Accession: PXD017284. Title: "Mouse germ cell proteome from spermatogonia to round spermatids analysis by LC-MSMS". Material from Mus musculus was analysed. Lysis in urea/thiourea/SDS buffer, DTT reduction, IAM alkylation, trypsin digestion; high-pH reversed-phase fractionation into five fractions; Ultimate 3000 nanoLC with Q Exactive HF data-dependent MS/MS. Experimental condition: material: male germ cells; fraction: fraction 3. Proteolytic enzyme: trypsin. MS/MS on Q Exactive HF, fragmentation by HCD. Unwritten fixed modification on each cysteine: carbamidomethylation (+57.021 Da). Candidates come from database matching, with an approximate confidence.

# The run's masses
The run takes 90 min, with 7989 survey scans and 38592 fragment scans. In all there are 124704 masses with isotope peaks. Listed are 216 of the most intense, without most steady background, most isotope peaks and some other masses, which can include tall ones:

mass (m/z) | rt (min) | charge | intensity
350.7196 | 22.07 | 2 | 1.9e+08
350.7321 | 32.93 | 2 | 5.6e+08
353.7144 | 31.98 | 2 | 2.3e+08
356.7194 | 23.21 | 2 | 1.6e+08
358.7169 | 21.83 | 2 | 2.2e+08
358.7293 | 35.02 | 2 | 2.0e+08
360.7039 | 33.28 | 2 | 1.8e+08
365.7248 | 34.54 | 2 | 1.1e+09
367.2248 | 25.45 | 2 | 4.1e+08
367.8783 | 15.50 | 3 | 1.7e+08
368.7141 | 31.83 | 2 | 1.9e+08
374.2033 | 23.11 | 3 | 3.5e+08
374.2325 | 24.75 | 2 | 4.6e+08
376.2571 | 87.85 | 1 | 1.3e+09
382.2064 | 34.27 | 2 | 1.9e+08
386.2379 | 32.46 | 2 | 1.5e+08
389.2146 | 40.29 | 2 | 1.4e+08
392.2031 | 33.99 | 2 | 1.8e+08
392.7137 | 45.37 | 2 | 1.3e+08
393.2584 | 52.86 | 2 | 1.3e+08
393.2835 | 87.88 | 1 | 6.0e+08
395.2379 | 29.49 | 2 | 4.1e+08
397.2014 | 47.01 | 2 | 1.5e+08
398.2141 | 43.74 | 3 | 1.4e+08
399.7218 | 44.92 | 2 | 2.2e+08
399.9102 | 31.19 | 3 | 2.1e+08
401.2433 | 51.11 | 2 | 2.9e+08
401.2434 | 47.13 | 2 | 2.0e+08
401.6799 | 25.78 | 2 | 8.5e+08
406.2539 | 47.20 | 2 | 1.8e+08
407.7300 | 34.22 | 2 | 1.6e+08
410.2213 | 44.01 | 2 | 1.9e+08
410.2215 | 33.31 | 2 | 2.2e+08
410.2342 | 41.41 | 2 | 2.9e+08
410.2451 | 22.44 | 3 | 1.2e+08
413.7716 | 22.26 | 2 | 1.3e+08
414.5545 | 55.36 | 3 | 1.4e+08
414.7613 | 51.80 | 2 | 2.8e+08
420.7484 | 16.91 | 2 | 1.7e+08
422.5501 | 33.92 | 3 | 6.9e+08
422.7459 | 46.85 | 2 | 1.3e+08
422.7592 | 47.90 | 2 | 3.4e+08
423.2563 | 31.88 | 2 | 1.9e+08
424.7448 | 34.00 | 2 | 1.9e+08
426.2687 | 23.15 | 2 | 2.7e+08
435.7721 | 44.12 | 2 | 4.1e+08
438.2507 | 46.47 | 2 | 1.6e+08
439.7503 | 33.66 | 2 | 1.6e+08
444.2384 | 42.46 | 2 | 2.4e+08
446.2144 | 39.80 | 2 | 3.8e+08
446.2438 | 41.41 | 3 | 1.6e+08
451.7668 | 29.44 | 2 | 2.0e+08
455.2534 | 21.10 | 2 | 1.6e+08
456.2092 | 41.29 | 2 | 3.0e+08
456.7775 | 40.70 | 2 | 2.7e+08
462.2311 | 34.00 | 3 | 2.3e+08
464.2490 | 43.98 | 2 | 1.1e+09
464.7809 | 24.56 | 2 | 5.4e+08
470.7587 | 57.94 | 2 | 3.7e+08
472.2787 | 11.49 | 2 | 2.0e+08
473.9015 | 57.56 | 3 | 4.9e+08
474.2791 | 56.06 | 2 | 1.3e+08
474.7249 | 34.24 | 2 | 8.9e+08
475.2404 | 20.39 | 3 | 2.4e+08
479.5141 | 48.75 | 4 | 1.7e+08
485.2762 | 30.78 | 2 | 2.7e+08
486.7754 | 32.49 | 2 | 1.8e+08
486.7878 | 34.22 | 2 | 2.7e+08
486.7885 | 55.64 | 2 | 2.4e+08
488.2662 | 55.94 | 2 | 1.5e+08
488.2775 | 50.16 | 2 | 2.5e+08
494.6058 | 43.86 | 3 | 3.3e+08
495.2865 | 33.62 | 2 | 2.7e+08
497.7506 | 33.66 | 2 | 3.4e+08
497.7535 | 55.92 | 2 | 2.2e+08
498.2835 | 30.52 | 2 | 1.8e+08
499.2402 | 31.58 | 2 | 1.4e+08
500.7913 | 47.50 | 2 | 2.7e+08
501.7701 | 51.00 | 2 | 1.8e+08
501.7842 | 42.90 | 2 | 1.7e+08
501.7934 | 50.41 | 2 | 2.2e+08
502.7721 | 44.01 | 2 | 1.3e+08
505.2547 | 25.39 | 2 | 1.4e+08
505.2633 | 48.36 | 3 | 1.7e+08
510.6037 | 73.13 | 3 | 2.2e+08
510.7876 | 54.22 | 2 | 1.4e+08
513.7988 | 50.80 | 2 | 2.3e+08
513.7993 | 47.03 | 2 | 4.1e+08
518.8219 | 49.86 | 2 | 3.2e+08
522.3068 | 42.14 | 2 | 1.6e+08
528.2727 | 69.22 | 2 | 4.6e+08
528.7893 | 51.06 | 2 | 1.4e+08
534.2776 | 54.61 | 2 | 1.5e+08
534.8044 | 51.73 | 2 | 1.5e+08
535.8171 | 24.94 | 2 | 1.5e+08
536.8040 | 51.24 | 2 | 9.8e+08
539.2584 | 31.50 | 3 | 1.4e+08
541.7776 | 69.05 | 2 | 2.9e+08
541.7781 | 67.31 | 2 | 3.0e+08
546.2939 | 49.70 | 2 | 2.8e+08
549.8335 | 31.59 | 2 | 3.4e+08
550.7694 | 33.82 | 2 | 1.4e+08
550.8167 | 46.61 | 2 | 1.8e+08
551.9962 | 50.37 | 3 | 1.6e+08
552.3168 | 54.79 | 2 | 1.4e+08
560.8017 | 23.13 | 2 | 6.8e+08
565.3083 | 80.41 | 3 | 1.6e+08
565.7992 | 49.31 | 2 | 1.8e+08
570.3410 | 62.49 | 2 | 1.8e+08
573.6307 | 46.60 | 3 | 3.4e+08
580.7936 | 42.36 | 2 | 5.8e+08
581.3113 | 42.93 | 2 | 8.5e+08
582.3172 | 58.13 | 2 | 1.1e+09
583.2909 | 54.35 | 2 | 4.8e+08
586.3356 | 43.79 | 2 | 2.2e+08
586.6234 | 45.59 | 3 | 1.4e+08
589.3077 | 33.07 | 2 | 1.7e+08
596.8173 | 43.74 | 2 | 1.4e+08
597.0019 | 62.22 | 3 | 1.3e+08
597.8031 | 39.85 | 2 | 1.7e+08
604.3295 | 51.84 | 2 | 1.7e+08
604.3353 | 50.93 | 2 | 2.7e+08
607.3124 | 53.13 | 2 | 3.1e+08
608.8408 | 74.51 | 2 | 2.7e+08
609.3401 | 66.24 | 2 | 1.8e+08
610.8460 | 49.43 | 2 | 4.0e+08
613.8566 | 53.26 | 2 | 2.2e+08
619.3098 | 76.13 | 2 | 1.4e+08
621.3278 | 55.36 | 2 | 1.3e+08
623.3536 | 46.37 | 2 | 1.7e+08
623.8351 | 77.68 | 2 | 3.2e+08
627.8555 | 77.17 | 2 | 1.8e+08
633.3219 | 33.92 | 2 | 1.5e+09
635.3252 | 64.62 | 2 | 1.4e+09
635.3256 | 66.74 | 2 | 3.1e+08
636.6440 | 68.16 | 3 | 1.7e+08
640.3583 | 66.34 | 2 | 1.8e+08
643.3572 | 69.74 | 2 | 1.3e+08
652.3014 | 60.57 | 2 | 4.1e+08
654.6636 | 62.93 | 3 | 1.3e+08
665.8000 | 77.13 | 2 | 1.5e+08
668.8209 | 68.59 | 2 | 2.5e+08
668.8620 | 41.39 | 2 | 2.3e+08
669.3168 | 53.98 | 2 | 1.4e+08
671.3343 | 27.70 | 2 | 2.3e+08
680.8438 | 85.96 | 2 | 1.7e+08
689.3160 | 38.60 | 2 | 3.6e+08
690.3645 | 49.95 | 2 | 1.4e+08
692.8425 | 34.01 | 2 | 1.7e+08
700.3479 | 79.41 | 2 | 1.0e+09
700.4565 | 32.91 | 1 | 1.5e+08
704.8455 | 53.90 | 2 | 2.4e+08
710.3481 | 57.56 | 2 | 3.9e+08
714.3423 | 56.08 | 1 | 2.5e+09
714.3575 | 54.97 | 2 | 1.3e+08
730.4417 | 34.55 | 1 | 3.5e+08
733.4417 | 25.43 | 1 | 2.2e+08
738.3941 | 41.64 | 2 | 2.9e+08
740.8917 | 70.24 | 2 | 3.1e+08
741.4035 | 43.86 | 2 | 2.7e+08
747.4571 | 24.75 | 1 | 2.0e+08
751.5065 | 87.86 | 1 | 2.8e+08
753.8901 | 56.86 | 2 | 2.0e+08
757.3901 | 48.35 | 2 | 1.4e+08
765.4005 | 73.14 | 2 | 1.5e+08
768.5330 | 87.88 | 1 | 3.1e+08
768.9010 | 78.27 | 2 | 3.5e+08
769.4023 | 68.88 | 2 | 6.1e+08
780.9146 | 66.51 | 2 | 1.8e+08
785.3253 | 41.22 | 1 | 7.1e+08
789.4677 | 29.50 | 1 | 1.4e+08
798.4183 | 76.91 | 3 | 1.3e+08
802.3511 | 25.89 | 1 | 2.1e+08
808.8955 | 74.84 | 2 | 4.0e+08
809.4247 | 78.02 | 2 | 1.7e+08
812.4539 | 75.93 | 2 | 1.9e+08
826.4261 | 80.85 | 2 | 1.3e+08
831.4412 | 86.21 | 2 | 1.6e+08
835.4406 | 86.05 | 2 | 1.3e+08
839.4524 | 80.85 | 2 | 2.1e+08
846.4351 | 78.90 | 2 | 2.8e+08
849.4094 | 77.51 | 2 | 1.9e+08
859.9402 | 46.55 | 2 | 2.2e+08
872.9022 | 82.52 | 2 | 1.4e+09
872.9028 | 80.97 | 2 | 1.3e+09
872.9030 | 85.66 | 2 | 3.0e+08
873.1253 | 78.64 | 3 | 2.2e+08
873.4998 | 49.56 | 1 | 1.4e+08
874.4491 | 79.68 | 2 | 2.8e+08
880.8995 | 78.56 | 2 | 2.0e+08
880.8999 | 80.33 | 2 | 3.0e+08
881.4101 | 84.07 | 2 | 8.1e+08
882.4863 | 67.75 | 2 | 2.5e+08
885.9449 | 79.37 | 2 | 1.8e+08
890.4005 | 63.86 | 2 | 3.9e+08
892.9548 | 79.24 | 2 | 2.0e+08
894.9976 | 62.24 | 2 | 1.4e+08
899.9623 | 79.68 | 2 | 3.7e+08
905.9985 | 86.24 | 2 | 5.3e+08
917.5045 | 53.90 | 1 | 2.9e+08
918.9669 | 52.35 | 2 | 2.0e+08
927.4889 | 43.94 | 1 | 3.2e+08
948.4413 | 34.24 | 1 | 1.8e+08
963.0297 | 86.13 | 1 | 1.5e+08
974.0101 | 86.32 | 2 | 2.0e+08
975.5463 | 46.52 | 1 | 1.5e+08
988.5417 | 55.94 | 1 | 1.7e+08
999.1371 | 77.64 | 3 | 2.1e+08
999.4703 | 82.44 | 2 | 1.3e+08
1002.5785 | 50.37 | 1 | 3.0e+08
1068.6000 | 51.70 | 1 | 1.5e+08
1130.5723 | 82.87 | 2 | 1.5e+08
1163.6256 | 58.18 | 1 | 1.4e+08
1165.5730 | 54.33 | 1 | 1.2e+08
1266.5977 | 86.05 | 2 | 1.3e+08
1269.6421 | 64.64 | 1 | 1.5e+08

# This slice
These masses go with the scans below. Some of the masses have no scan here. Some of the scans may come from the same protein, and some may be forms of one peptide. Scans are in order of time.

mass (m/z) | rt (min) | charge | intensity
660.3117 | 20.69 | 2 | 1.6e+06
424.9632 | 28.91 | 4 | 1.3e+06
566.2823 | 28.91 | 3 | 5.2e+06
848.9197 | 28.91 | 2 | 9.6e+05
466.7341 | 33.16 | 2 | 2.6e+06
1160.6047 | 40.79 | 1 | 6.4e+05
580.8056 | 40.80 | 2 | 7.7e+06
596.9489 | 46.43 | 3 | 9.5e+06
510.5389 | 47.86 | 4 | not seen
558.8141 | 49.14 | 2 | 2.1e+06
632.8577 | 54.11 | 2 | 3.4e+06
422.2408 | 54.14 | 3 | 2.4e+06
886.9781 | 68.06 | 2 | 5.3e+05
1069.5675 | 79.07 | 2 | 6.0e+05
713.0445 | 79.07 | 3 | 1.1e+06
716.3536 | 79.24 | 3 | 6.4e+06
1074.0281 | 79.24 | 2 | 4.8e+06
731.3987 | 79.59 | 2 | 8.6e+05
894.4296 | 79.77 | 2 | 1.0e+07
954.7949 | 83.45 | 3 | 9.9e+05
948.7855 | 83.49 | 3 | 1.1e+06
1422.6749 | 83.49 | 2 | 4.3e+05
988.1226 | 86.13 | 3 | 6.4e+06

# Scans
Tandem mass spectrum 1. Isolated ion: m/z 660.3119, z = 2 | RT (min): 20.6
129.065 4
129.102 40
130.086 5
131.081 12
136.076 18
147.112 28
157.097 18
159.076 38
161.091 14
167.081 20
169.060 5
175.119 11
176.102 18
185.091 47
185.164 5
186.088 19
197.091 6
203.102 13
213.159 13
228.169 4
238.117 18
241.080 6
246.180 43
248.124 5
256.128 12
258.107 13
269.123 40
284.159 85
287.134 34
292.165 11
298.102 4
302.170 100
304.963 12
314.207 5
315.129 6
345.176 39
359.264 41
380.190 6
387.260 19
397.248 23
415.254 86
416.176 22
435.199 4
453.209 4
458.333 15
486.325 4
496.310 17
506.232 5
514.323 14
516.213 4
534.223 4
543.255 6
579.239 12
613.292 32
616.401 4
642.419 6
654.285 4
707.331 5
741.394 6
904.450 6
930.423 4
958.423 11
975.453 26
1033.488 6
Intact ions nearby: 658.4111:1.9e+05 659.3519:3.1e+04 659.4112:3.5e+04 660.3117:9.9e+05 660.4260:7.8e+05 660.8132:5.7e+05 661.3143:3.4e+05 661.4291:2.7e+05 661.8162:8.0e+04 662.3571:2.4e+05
Putative IDs:
  TGQEYKPGNPSAA: 0.99
Protein: Bifunctional glutamate/proline--tRNA ligase (Eprs1, Q8CGC7)
Labelled peaks: b3-H2O 269.12; y4 345.18; b2 159.08; b3 287.13; y7 613.29; b9 975.45; b4 416.18; internal PSA-H2O 238.12; imm Y 136.08; y2 161.09; a2 131.08; b5 579.24; internal PSA 256.13; b9-NH3 958.42; y9 904.45; y10 1033.49; y8 741.39; internal GQE 315.13; y3 248.12; b6 707.33; internal PGNPS 453.21

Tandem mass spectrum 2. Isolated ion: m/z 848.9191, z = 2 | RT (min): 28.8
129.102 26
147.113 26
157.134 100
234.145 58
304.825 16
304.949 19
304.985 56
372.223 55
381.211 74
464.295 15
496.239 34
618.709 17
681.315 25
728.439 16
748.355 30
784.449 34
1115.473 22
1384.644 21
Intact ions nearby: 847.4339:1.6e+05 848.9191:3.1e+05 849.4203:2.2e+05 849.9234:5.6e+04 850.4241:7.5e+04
Putative IDs:
  AIQGATSHHLGQN[Deamidated]FSK: 0.90
Protein: Bifunctional glutamate/proline--tRNA ligase (Eprs1, Q8CGC7)
Labelled peaks: a2 157.13; y3 381.21; y2 234.15; y4 496.24; y14-NH3^2+ 748.36; y1 147.11; y1-H2O 129.10; y6 681.32; y13 1384.64

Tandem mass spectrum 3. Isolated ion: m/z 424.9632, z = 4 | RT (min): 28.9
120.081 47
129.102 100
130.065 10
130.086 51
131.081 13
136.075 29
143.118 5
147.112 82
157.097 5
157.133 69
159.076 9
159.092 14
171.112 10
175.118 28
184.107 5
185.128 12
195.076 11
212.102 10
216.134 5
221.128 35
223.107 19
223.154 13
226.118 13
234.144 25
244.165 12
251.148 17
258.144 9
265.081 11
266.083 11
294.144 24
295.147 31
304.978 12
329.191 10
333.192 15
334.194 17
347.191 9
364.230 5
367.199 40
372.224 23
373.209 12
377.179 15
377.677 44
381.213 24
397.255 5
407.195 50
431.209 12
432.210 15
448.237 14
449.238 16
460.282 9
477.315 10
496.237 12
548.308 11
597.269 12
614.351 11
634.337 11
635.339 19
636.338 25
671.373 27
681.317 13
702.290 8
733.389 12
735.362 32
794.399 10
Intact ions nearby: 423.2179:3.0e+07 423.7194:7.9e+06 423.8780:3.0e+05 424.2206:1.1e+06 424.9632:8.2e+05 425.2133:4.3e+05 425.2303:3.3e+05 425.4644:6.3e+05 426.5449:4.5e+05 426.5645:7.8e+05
Same neutral mass as scan 2, in a different charge state and at about the same time. The peaks in common include scan 2's y1, y2, y3, y4 and y6.
Putative IDs:
  AIQGATSHHLGQN[Deamidated]FSK: 0.90
Protein: Bifunctional glutamate/proline--tRNA ligase (Eprs1, Q8CGC7)
Labelled peaks: y1-H2O 129.10; y1 147.11; a2 157.13; y1-NH3 130.09; imm F 120.08; y2 234.14; y3 381.21; y6 681.32; y4 496.24; b2 185.13; y7 794.40; y2-H2O 216.13

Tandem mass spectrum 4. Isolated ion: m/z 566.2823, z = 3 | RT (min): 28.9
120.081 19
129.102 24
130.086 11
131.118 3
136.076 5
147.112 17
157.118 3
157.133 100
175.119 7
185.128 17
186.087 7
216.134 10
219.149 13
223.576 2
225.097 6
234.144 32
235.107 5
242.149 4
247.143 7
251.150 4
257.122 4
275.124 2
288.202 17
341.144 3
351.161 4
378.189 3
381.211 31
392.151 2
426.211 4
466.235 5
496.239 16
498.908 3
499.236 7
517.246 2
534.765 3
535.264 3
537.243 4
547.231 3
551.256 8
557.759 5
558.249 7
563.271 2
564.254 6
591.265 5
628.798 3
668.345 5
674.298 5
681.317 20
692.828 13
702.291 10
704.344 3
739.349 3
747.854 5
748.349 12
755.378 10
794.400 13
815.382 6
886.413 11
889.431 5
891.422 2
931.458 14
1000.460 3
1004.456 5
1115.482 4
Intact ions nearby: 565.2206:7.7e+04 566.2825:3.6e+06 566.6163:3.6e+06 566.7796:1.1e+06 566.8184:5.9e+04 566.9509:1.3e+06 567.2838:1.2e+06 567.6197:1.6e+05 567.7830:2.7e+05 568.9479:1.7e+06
The same neutral mass as scan 3, at another charge and at about the same time. Recurring here: that scan's b2, y1, y2, y3, y4, y6 and y7.
Putative IDs:
  AIQGATSHHLGQN[Deamidated]FSK: 0.99
Protein: Bifunctional glutamate/proline--tRNA ligase (Eprs1, Q8CGC7)
Labelled peaks: a2 157.13; y2 234.14; y3 381.21; y1-H2O 129.10; y6 681.32; imm F 120.08; b2 185.13; y1 147.11; y4 496.24; y8 931.46; y13^2+ 692.83; y7 794.40; y14-NH3^2+ 748.35; b9-NH3 886.41; y1-NH3 130.09; y2-H2O 216.13; internal QG 186.09; internal SH 225.10; y8^2+ 466.24; y14-H2O^2+ 747.85; internal FS 235.11; internal IQ 242.15; internal HL 251.15; internal QGA 257.12; y9^2+ M+1 535.26; y11^2+ 628.80; y9^2+ 534.77; internal HH 275.12

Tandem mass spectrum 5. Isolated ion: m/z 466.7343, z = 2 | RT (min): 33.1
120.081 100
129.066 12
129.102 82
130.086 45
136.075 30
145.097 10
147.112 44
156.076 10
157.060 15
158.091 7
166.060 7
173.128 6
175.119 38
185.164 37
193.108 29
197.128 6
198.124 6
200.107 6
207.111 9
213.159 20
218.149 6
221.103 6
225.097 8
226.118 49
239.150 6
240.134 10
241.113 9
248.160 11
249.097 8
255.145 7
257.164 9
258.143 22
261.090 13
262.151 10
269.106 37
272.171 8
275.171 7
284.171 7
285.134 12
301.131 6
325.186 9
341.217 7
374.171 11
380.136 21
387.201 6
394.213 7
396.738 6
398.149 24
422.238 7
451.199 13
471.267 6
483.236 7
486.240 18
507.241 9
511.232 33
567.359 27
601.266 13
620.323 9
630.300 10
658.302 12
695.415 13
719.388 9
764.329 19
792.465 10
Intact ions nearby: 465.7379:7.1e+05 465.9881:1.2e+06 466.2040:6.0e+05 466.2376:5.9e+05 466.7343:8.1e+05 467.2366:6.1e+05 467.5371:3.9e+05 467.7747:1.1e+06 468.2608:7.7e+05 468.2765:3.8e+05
Putative IDs:
  HMELFQK: 0.99
Protein: Lysosomal-trafficking regulator (Lyst, P97412)
Labelled peaks: imm F 120.08; y1-H2O 129.10; y1-NH3 130.09; y1 147.11; b2 269.11; b4 511.23; b3 398.15; y2-NH3 258.14; b3-H2O 380.14; b5 658.30; internal MEL 374.17; a5 630.30; a2 241.11; y2 275.17; a4 483.24; y3 422.24

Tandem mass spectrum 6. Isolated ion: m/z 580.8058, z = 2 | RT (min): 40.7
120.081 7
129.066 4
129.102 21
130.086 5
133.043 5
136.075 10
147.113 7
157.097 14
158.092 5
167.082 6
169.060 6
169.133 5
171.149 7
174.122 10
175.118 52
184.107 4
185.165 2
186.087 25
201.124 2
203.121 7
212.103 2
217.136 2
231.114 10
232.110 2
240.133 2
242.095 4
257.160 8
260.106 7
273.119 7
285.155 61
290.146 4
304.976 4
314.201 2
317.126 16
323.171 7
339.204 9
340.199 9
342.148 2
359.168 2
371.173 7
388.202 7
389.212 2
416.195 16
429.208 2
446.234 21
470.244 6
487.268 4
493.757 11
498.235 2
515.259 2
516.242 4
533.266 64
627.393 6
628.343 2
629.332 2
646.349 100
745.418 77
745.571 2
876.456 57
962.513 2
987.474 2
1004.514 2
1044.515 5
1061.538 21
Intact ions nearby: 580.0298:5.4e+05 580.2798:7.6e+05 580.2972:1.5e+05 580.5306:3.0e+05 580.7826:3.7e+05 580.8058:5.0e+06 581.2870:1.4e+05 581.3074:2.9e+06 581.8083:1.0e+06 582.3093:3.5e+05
Putative IDs:
  VGQMVISGVDR: 0.99
Protein: Perilipin-3 (Plin3, Q9DBG5)
Labelled peaks: y6 646.35; y7 745.42; y5 533.27; b3 285.16; y8 876.46; y1 175.12; internal GQ 186.09; y10 1061.54; a2 129.10; y4 446.23; internal GQM 317.13; b4 416.20; b2 157.10; y9-H2O^2+ 493.76; internal MV 231.11; a3 257.16; a4 388.20; y2-NH3 273.12; internal QM 260.11; internal MV-CO 203.12; y1-NH3 158.09; y10-NH3 1044.52; y5-NH3 516.24; y2 290.15; a5 487.27; b5 515.26; internal IS 201.12; y9 1004.51; b6 628.34; y4-NH3 429.21; y3 389.21; b5-NH3 498.24; internal QM-CO 232.11

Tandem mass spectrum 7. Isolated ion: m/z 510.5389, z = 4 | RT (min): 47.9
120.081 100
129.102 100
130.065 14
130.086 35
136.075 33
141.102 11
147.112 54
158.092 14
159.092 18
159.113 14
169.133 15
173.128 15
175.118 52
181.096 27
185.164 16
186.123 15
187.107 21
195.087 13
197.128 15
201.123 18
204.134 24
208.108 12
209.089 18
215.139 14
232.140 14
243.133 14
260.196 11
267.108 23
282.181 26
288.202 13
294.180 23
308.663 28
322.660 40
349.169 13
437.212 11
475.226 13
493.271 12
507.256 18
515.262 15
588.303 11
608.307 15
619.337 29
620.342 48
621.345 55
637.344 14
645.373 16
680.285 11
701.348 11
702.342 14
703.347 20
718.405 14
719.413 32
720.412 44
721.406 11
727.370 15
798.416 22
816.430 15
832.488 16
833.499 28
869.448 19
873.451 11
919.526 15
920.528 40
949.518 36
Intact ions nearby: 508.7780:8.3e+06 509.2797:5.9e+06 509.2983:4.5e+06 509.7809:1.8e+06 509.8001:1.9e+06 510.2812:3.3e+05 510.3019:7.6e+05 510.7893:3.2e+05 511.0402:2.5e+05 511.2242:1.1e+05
Putative IDs:
  KQILEIVHEPAHQDILR: 0.60
  IEKYALFKNPQNYLLGK: 0.10
Protein: Lysosomal-trafficking regulator (Lyst, P97412), if the peptide is right
Labelled peaks, taking the likeliest candidate: b2-H2O^2+ 120.08; b11-NH3^2+ 621.35; y1 175.12; y8 949.52; y10^2+ 608.31; y1-NH3 158.09; y2 288.20

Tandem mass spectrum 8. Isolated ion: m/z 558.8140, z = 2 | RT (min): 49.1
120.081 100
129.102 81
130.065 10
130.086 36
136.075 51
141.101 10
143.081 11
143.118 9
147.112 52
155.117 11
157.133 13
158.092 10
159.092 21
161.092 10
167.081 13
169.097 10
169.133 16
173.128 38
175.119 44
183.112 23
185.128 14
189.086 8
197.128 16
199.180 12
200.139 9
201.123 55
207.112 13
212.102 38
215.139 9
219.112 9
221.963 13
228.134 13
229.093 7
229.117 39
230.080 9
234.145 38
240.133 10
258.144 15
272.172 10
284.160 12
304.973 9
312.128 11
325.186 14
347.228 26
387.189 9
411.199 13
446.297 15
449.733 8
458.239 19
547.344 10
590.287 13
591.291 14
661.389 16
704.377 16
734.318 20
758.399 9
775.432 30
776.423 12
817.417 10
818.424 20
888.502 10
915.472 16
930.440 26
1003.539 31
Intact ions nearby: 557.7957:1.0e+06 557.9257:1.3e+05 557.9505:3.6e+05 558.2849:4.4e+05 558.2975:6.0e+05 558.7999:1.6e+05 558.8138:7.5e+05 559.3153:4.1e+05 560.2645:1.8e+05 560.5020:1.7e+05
Putative IDs:
  LN[Deamidated]LNNTVLSK: 0.99
Protein: Bifunctional glutamate/proline--tRNA ligase (Eprs1, Q8CGC7)
Labelled peaks: y1-H2O 129.10; a2 201.12; y1 147.11; b2 229.12; y2 234.15; y1-NH3 130.09; y9 1003.54; y7 775.43; y3 347.23; y6 661.39; y4 446.30; y8 888.50; y5 547.34; y7-NH3 758.40

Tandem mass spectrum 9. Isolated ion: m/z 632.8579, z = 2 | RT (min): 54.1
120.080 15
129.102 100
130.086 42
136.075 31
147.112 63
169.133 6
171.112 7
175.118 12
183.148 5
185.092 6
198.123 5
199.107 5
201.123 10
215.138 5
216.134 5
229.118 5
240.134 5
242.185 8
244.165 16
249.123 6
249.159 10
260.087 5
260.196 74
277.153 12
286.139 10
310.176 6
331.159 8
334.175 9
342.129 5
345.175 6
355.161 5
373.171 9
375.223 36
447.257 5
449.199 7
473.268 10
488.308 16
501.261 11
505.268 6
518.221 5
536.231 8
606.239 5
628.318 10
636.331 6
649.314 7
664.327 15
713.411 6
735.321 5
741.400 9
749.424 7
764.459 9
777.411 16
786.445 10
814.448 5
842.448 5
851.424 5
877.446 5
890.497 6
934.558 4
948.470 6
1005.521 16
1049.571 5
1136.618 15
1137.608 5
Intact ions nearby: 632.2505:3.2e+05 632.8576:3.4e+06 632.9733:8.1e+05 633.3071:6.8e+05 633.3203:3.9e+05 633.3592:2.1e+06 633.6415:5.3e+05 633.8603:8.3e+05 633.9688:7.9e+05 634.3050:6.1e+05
Putative IDs:
  KSDGIYIIN[Deamidated]LK: 0.99
Protein: Small ribosomal subunit protein uS2 (Rpsa, P14206)
Labelled peaks: y1-H2O 129.10; y2 260.20; y1 147.11; y1-NH3 130.09; y3 375.22; imm Y 136.08; b7 777.41; b9 1005.52; y4 488.31; b6 664.33; y10 1136.62; internal IY 277.15; b5 501.26; internal IY-CO 249.16; internal IN[Deamidated]-CO 201.12; a5 473.27; internal DGI 286.14; y6 764.46; internal GIY 334.18; internal SDGI 373.17; b3 331.16; y2-H2O 242.19; internal GI 171.11; internal DGIY 449.20; b8 890.50; a6 636.33; b2 216.13; b2-NH3 199.11; b2-H2O 198.12; internal IN[Deamidated] 229.12; internal SDG 260.09; internal GIYI 447.26; y8 934.56

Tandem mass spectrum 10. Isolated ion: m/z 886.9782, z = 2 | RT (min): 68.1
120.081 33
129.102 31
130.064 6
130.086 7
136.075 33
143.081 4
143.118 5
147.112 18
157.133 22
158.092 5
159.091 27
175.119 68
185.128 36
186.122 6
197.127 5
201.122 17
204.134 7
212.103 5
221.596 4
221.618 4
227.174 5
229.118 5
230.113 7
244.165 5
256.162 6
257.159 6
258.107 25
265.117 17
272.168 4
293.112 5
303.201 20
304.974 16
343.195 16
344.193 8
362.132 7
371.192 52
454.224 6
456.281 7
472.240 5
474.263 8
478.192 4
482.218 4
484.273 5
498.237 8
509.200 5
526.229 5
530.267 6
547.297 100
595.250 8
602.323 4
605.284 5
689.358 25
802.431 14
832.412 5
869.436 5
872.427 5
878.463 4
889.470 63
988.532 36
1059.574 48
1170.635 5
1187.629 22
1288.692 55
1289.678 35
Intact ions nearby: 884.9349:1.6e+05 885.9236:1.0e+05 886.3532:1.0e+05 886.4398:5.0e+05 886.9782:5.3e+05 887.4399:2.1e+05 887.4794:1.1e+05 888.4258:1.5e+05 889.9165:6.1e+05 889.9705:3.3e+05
Putative IDs:
  IAADITQAVSLSQGIER with an M+1 precursor: 0.99
Protein: Lysosomal-trafficking regulator (Lyst, P97412)
Labelled peaks: y1 175.12; y8 889.47; y12 1288.69; b4 371.19; y10 1059.57; b2 185.13; y9 988.53; y6 689.36; internal AAD 258.11; y11 1187.63; a2 157.13; internal SL 201.12; a4 343.20; y7 802.43; y4 474.26; internal TQ 230.11; a5 456.28; b3 256.16; b5 484.27; b12 1170.64; internal DI 229.12; y1-NH3 158.09; internal TQ-H2O 212.10; y5 602.32; internal AA 143.08

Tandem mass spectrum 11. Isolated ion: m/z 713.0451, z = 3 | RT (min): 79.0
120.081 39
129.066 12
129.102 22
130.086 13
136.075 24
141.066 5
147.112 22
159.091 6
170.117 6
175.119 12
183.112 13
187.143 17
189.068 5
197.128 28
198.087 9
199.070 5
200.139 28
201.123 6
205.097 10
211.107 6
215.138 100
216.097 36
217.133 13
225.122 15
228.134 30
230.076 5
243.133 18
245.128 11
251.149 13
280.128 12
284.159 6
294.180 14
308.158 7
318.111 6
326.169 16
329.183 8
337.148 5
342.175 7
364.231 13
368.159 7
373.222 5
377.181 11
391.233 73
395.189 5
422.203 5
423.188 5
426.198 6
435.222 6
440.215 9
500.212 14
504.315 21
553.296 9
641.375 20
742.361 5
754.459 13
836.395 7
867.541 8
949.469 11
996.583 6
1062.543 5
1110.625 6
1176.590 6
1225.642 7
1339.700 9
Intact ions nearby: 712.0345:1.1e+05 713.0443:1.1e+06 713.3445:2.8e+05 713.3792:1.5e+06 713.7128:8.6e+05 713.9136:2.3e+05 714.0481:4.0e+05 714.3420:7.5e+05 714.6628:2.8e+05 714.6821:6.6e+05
Putative IDs:
  ELTNLNLNDNELIHLPFK: 0.99
Protein: Leucine-rich repeat protein 1 (Lrr1, D3YY91)
Labelled peaks: a2 215.14; y3 391.23; imm F 120.08; internal TN 216.10; internal NL 228.13; internal NL-CO 200.14; y1 147.11; y1-H2O 129.10; y4 504.32; y5 641.38; b2 243.13; b3-H2O 326.17; b2-H2O 225.12; y2 294.18; internal IH 251.15; y1-NH3 130.09; internal PF-CO 217.13; internal LIH 364.23; y6 754.46; internal PF 245.13; b4-H2O 440.22; b5-H2O 553.30; y11 1339.70; internal TN-H2O 198.09; internal LTN 329.18; y7 867.54; internal NLN 342.18; y10 1225.64; y9 1110.63; y8 996.58; internal ND 230.08; y3-H2O 373.22

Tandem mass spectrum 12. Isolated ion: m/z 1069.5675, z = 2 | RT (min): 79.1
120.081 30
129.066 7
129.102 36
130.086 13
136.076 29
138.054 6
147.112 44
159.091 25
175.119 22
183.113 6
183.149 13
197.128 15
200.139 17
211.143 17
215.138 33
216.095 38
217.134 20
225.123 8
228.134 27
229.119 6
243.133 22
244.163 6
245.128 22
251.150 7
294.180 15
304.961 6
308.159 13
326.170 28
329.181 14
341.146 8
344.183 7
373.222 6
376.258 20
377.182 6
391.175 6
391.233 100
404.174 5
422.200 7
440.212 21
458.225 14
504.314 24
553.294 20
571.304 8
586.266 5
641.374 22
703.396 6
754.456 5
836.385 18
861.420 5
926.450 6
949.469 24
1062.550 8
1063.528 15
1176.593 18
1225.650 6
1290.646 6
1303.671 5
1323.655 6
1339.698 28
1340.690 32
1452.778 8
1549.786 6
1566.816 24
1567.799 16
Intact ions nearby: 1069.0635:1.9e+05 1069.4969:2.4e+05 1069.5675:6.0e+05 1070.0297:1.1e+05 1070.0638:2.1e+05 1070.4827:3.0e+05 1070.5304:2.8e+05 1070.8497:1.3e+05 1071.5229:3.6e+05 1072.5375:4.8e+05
Putative IDs:
  ELTNLNLNDNELIHLPFK with an M+1 precursor: 0.99
Protein: Leucine-rich repeat protein 1 (Lrr1, D3YY91)
Labelled peaks: y3 391.23; y1 147.11; internal TN 216.10; y1-H2O 129.10; a2 215.14; y11 M+1 1340.69; imm F 120.08; y11 1339.70; b3-H2O 326.17; internal NL 228.13; y4 504.31; y13 1566.82; internal PF 245.13; y5 641.37; b2 243.13; b4-H2O 440.21; b5-H2O 553.29; internal PF-CO 217.13; internal NL-CO 200.14; internal LP 211.14; y2 294.18; internal LTN 329.18; b4 458.23; y1-NH3 130.09; internal LP-CO 183.15; b2-H2O 225.12; y12 1452.78; b5 571.30; internal IH 251.15; b3 344.18; y13-NH3 1549.79; y10 1225.65; y3-H2O 373.22; y6 754.46

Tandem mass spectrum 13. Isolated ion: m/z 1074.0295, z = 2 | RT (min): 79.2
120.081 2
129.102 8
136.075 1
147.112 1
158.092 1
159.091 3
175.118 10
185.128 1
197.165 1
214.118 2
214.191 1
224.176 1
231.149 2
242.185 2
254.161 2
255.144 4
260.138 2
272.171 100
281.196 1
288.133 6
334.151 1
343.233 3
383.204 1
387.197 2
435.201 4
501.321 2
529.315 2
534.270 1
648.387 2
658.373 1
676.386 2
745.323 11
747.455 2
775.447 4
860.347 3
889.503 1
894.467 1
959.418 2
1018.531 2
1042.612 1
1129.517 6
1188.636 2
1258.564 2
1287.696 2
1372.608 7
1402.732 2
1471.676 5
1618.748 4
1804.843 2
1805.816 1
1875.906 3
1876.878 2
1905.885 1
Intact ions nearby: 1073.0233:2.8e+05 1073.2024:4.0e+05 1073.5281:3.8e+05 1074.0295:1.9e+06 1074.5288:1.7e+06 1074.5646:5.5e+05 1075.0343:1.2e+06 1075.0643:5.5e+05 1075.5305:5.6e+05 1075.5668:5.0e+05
Putative IDs:
  KLTWFVNEGLVDGWDDPR: 0.99
Protein: Bifunctional glutamate/proline--tRNA ligase (Eprs1, Q8CGC7)
Labelled peaks: y2 272.17; y6 745.32; y1 175.12; y12 1372.61; y10 1129.52; internal TW 288.13; y13 1471.68; y14 1618.75; internal TWF 435.20; b6 775.45; y2-NH3 255.14; imm W 159.09; y7 860.35; b3 343.23; y11 1258.56; y8 959.42; b5 676.39; a5 648.39; internal TW-CO 260.14; imm F 120.08; internal VN 214.12; b2 242.19; b10 1188.64; b8 1018.53; y3 387.20; b12 1402.73; y2-H2O 254.16; a6 747.46; b4 529.32; b11 1287.70; b2-H2O 224.18; y16 1905.89; internal WF 334.15; a2 214.19; b5-H2O 658.37; y1-NH3 158.09; internal TWFV 534.27

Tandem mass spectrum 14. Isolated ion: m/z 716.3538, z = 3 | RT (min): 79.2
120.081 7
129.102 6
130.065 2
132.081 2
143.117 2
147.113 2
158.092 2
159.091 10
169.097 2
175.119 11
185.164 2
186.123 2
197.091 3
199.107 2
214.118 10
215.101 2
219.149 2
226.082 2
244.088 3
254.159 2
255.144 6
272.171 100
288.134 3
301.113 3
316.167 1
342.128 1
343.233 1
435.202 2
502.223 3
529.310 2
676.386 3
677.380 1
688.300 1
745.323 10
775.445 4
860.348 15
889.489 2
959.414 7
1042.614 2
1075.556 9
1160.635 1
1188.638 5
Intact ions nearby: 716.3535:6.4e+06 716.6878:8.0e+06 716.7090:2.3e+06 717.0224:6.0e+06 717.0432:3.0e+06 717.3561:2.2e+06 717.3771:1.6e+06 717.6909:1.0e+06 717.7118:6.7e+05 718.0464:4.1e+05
Same neutral mass as scan 13, in a different charge state and at about the same time. Shared peaks include that scan's b5, b6, b10, y1, y2, y6, y7 and y8.
Putative IDs:
  KLTWFVNEGLVDGWDDPR: 0.99
Protein: Bifunctional glutamate/proline--tRNA ligase (Eprs1, Q8CGC7)
Labelled peaks: y2 272.17; y7 860.35; y1 175.12; y6 745.32; imm W 159.09; internal VN 214.12; b9 1075.56; imm F 120.08; y8 959.41; y2-NH3 255.14; b10 1188.64; b6 775.45; internal NEG 301.11; y4 502.22; internal TW 288.13; b5 676.39; b7 889.49; y2-H2O 254.16; internal TWF 435.20; b4 529.31; internal VD 215.10; y1-NH3 158.09; internal VN-CO 186.12; b3 343.23; y5 688.30; a10 1160.64

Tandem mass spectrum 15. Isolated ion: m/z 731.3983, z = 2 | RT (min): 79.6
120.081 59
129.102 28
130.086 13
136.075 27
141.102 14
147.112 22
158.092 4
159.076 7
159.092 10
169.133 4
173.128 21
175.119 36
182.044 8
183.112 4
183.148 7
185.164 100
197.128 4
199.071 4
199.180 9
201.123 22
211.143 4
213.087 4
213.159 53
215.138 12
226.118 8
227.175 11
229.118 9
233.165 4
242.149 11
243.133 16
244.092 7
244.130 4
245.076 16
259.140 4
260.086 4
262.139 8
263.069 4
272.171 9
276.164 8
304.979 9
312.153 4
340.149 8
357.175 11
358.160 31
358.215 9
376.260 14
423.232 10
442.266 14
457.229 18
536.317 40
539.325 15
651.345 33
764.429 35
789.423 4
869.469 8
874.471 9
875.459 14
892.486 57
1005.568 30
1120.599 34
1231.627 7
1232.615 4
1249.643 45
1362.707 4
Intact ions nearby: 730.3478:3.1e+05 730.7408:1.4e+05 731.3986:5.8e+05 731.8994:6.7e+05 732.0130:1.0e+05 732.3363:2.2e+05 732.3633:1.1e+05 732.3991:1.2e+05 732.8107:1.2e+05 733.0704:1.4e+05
Putative IDs:
  VLEDIQLN[Deamidated]LFTR: 0.99
Protein: Bifunctional glutamate/proline--tRNA ligase (Eprs1, Q8CGC7)
Labelled peaks: a2 185.16; imm F 120.08; y7 892.49; b2 213.16; y10 1249.64; y4 536.32; y1 175.12; y6 764.43; y9 1120.60; y5 651.35; internal LED 358.16; y8 1005.57; internal DI-CO 201.12; b4 457.23; internal ED 245.08; internal LE 243.13; y7-NH3 875.46; internal LE-CO 215.14; internal IQ 242.15; internal DIQ 357.18; y3 423.23; internal DI 229.12; y7-H2O 874.47; y2 276.16; internal LED-H2O 340.15; y10-H2O 1231.63; y2-NH3 259.14; y1-NH3 158.09; y10-NH3 1232.62

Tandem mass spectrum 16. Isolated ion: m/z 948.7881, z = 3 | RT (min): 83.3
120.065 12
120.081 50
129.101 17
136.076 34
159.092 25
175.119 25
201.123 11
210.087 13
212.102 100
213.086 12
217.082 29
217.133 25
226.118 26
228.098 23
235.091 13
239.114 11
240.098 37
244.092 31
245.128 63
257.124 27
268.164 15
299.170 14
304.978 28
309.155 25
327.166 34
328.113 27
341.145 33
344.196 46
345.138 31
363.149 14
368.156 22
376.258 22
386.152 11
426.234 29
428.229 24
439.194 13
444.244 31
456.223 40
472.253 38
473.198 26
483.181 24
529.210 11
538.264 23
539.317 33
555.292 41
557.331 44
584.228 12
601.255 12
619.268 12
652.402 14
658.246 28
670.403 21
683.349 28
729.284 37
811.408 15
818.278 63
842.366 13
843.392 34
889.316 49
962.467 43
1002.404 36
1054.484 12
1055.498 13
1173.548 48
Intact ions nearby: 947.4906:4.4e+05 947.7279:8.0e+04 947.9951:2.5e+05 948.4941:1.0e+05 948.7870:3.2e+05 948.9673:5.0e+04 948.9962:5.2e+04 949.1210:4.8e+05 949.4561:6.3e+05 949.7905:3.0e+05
Putative IDs:
  GTSVVLICPQDGMEAIPNPFVQQQDT: 0.90
Protein: U6 snRNA-associated Sm-like protein LSm7 (Lsm7, Q9CQQ8)
Labelled peaks: imm F 120.08; y10 1173.55; internal PFV 344.20; b6 557.33; y8 962.47; internal PNPFV 555.29; internal PNPF 456.22; internal PFVQ 472.25; b4-H2O 327.17; internal PQD 341.15; b6-H2O 539.32; y3-H2O 345.14; b5 444.24; y2-H2O 217.08; b5-H2O 426.23; internal PQDGME 658.25; internal PNPFVQ 683.35; y4-H2O 473.20; internal PNP 309.16; b3-H2O 228.10; b7 670.40; y3 363.15; b7-H2O 652.40; y2 235.09; y1 120.07; y5 619.27; y5-H2O 601.26; internal PQDGM 529.21

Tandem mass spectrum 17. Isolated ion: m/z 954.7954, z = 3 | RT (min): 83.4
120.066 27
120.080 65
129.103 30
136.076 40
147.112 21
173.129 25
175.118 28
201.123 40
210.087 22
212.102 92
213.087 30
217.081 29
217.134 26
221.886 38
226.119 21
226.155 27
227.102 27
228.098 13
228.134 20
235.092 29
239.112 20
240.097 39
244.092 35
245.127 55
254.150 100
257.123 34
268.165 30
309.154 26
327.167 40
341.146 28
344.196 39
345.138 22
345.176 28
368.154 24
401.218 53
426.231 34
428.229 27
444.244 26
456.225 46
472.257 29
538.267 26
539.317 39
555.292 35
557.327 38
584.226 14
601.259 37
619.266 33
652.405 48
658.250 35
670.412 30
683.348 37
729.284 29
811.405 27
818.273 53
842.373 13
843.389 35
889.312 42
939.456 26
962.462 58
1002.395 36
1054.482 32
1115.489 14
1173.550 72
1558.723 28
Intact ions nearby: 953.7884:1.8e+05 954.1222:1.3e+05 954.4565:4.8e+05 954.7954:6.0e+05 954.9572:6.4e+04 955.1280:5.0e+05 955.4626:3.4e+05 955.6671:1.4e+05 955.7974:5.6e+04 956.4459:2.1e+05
Putative IDs:
  GTSVVLICPQDGM[Oxidation]EAIPNPFVQQQDT with an M+2 precursor: 0.85
Protein: U6 snRNA-associated Sm-like protein LSm7 (Lsm7, Q9CQQ8)
Labelled peaks: y10 1173.55; imm F 120.08; y8 962.46; b7-H2O 652.41; internal PNPF 456.23; b4-H2O 327.17; b6-H2O 539.32; internal PFV 344.20; b6 557.33; internal PNPFVQ 683.35; y5-H2O 601.26; internal PNPFV 555.29; b5-H2O 426.23; y5 619.27; b7 670.41; internal PFVQ 472.26; y2-H2O 217.08; y2 235.09; internal PQD 341.15; b4 345.18; y1 120.07; internal PNP 309.15; b5 444.24; y3-H2O 345.14; b3-H2O 228.10

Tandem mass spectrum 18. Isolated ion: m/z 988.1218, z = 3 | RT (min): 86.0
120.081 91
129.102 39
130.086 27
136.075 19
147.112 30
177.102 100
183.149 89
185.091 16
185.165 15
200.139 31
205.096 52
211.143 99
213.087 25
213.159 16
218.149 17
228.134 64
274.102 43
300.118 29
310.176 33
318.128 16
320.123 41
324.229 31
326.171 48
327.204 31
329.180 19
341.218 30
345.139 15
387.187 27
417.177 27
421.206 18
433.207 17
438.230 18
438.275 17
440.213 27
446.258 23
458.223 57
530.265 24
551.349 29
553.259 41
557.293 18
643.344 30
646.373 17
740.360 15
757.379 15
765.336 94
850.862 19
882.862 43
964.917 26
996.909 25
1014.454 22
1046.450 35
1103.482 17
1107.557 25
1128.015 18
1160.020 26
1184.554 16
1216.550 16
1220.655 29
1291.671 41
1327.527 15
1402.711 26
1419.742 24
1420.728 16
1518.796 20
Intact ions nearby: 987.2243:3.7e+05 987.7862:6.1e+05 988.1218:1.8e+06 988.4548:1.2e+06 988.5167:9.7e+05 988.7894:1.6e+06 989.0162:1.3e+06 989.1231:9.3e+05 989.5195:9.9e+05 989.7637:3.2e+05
Putative IDs:
  GFDPLLNLVLDGTM[Oxidation]EYMRDPDDQYK with an M+1 precursor: 0.55
  GFDPLLNLVLDGTMEYM[Oxidation]RDPDDQYK with an M+1 precursor: 0.45
Protein: U6 snRNA-associated Sm-like protein LSm7 (Lsm7, Q9CQQ8)
Labelled peaks, taking the likeliest candidate: a2 177.10; internal PL 211.14; y6 765.34; imm F 120.08; internal PL-CO 183.15; internal LN 228.13; b2 205.10; internal DPL 326.17; y14^2+ 882.86; internal DGT 274.10; b3 320.12; y4 553.26; y1-H2O 129.10; y17^2+ 1046.45; y2 310.18; internal PLL 324.23; internal NLV 327.20; internal LN-CO 200.14; internal LLN 341.22; y1 147.11; b6 643.34; internal PLLNL 551.35; internal LDGT 387.19; y1-NH3 130.09; b4 417.18; y19^2+ 1160.02; y16-CH4SO^2+ 964.92; y16^2+ 996.91; internal DP 213.09; b5 530.27; y17-CH4SO^2+ 1014.45; imm Y 136.08; y14-CH4SO^2+ 850.86; y3 438.23; y19-CH4SO^2+ 1128.02; y3-NH3 421.21; y20^2+ 1216.55; internal LV 213.16; internal DP-CO 185.09; y20-CH4SO^2+ 1184.55; b7-NH3 740.36; internal LV-CO 185.17; b7 757.38

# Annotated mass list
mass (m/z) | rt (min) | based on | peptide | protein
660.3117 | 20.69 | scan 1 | TGQEYKPGNPSAA | Eprs1
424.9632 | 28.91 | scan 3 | AIQGATSHHLGQN[Deamidated]FSK | Eprs1
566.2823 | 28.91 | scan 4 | AIQGATSHHLGQN[Deamidated]FSK | Eprs1
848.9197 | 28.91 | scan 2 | AIQGATSHHLGQN[Deamidated]FSK | Eprs1
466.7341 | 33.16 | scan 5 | HMELFQK | Lyst
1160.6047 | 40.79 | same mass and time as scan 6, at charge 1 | VGQMVISGVDR | Plin3
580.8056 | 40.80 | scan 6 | VGQMVISGVDR | Plin3
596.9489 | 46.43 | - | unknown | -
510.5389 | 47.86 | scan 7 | KQILEIVHEPAHQDILR (uncertain) | Lyst, if the peptide is right
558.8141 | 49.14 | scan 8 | LN[Deamidated]LNNTVLSK | Eprs1
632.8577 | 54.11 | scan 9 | KSDGIYIIN[Deamidated]LK | Rpsa
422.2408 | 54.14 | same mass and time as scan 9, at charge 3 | KSDGIYIIN[Deamidated]LK | Rpsa
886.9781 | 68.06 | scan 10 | IAADITQAVSLSQGIER with an M+1 precursor | Lyst
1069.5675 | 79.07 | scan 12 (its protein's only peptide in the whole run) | ELTNLNLNDNELIHLPFK with an M+1 precursor | Lrr1 (rests on one peptide)
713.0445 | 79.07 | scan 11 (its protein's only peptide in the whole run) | ELTNLNLNDNELIHLPFK | Lrr1 (rests on one peptide)
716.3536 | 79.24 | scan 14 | KLTWFVNEGLVDGWDDPR | Eprs1
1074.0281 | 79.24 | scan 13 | KLTWFVNEGLVDGWDDPR | Eprs1
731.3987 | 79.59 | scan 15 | VLEDIQLN[Deamidated]LFTR | Eprs1
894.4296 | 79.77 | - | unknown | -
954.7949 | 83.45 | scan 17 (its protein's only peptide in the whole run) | GTSVVLICPQDGM[Oxidation]EAIPNPFVQQQDT with an M+2 precursor | Lsm7 (rests on one peptide)
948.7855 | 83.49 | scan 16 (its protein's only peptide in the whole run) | GTSVVLICPQDGMEAIPNPFVQQQDT | Lsm7 (rests on one peptide)
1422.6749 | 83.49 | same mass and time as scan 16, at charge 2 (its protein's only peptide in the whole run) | GTSVVLICPQDGMEAIPNPFVQQQDT | Lsm7 (rests on one peptide)
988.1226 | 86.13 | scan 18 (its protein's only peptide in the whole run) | GFDPLLNLVLDGTM[Oxidation]EYMRDPDDQYK with an M+1 precursor (site uncertain) | Lsm7 (rests on one peptide)

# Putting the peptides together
- Scans 1, 2, 3, 4, 8, 13, 14 and 15: 5 peptides of Bifunctional glutamate/proline--tRNA ligase (Eprs1, Q8CGC7). These scans cover residues 426-435, 437-454, 795-807, 1235-1250 and 1404-1415 of its 1512 residues.
- Scans 5 and 10: 2 peptides of Lysosomal-trafficking regulator (Lyst, P97412). These scans cover residues 2408-2414 and 2873-2889 of its 3788 residues. Scan 7 may belong here too.
- Scans 16, 17 and 18: 2 peptides of U6 snRNA-associated Sm-like protein LSm7 (Lsm7, Q9CQQ8). These scans cover residues 39-63 and 78-103 of its 103 residues.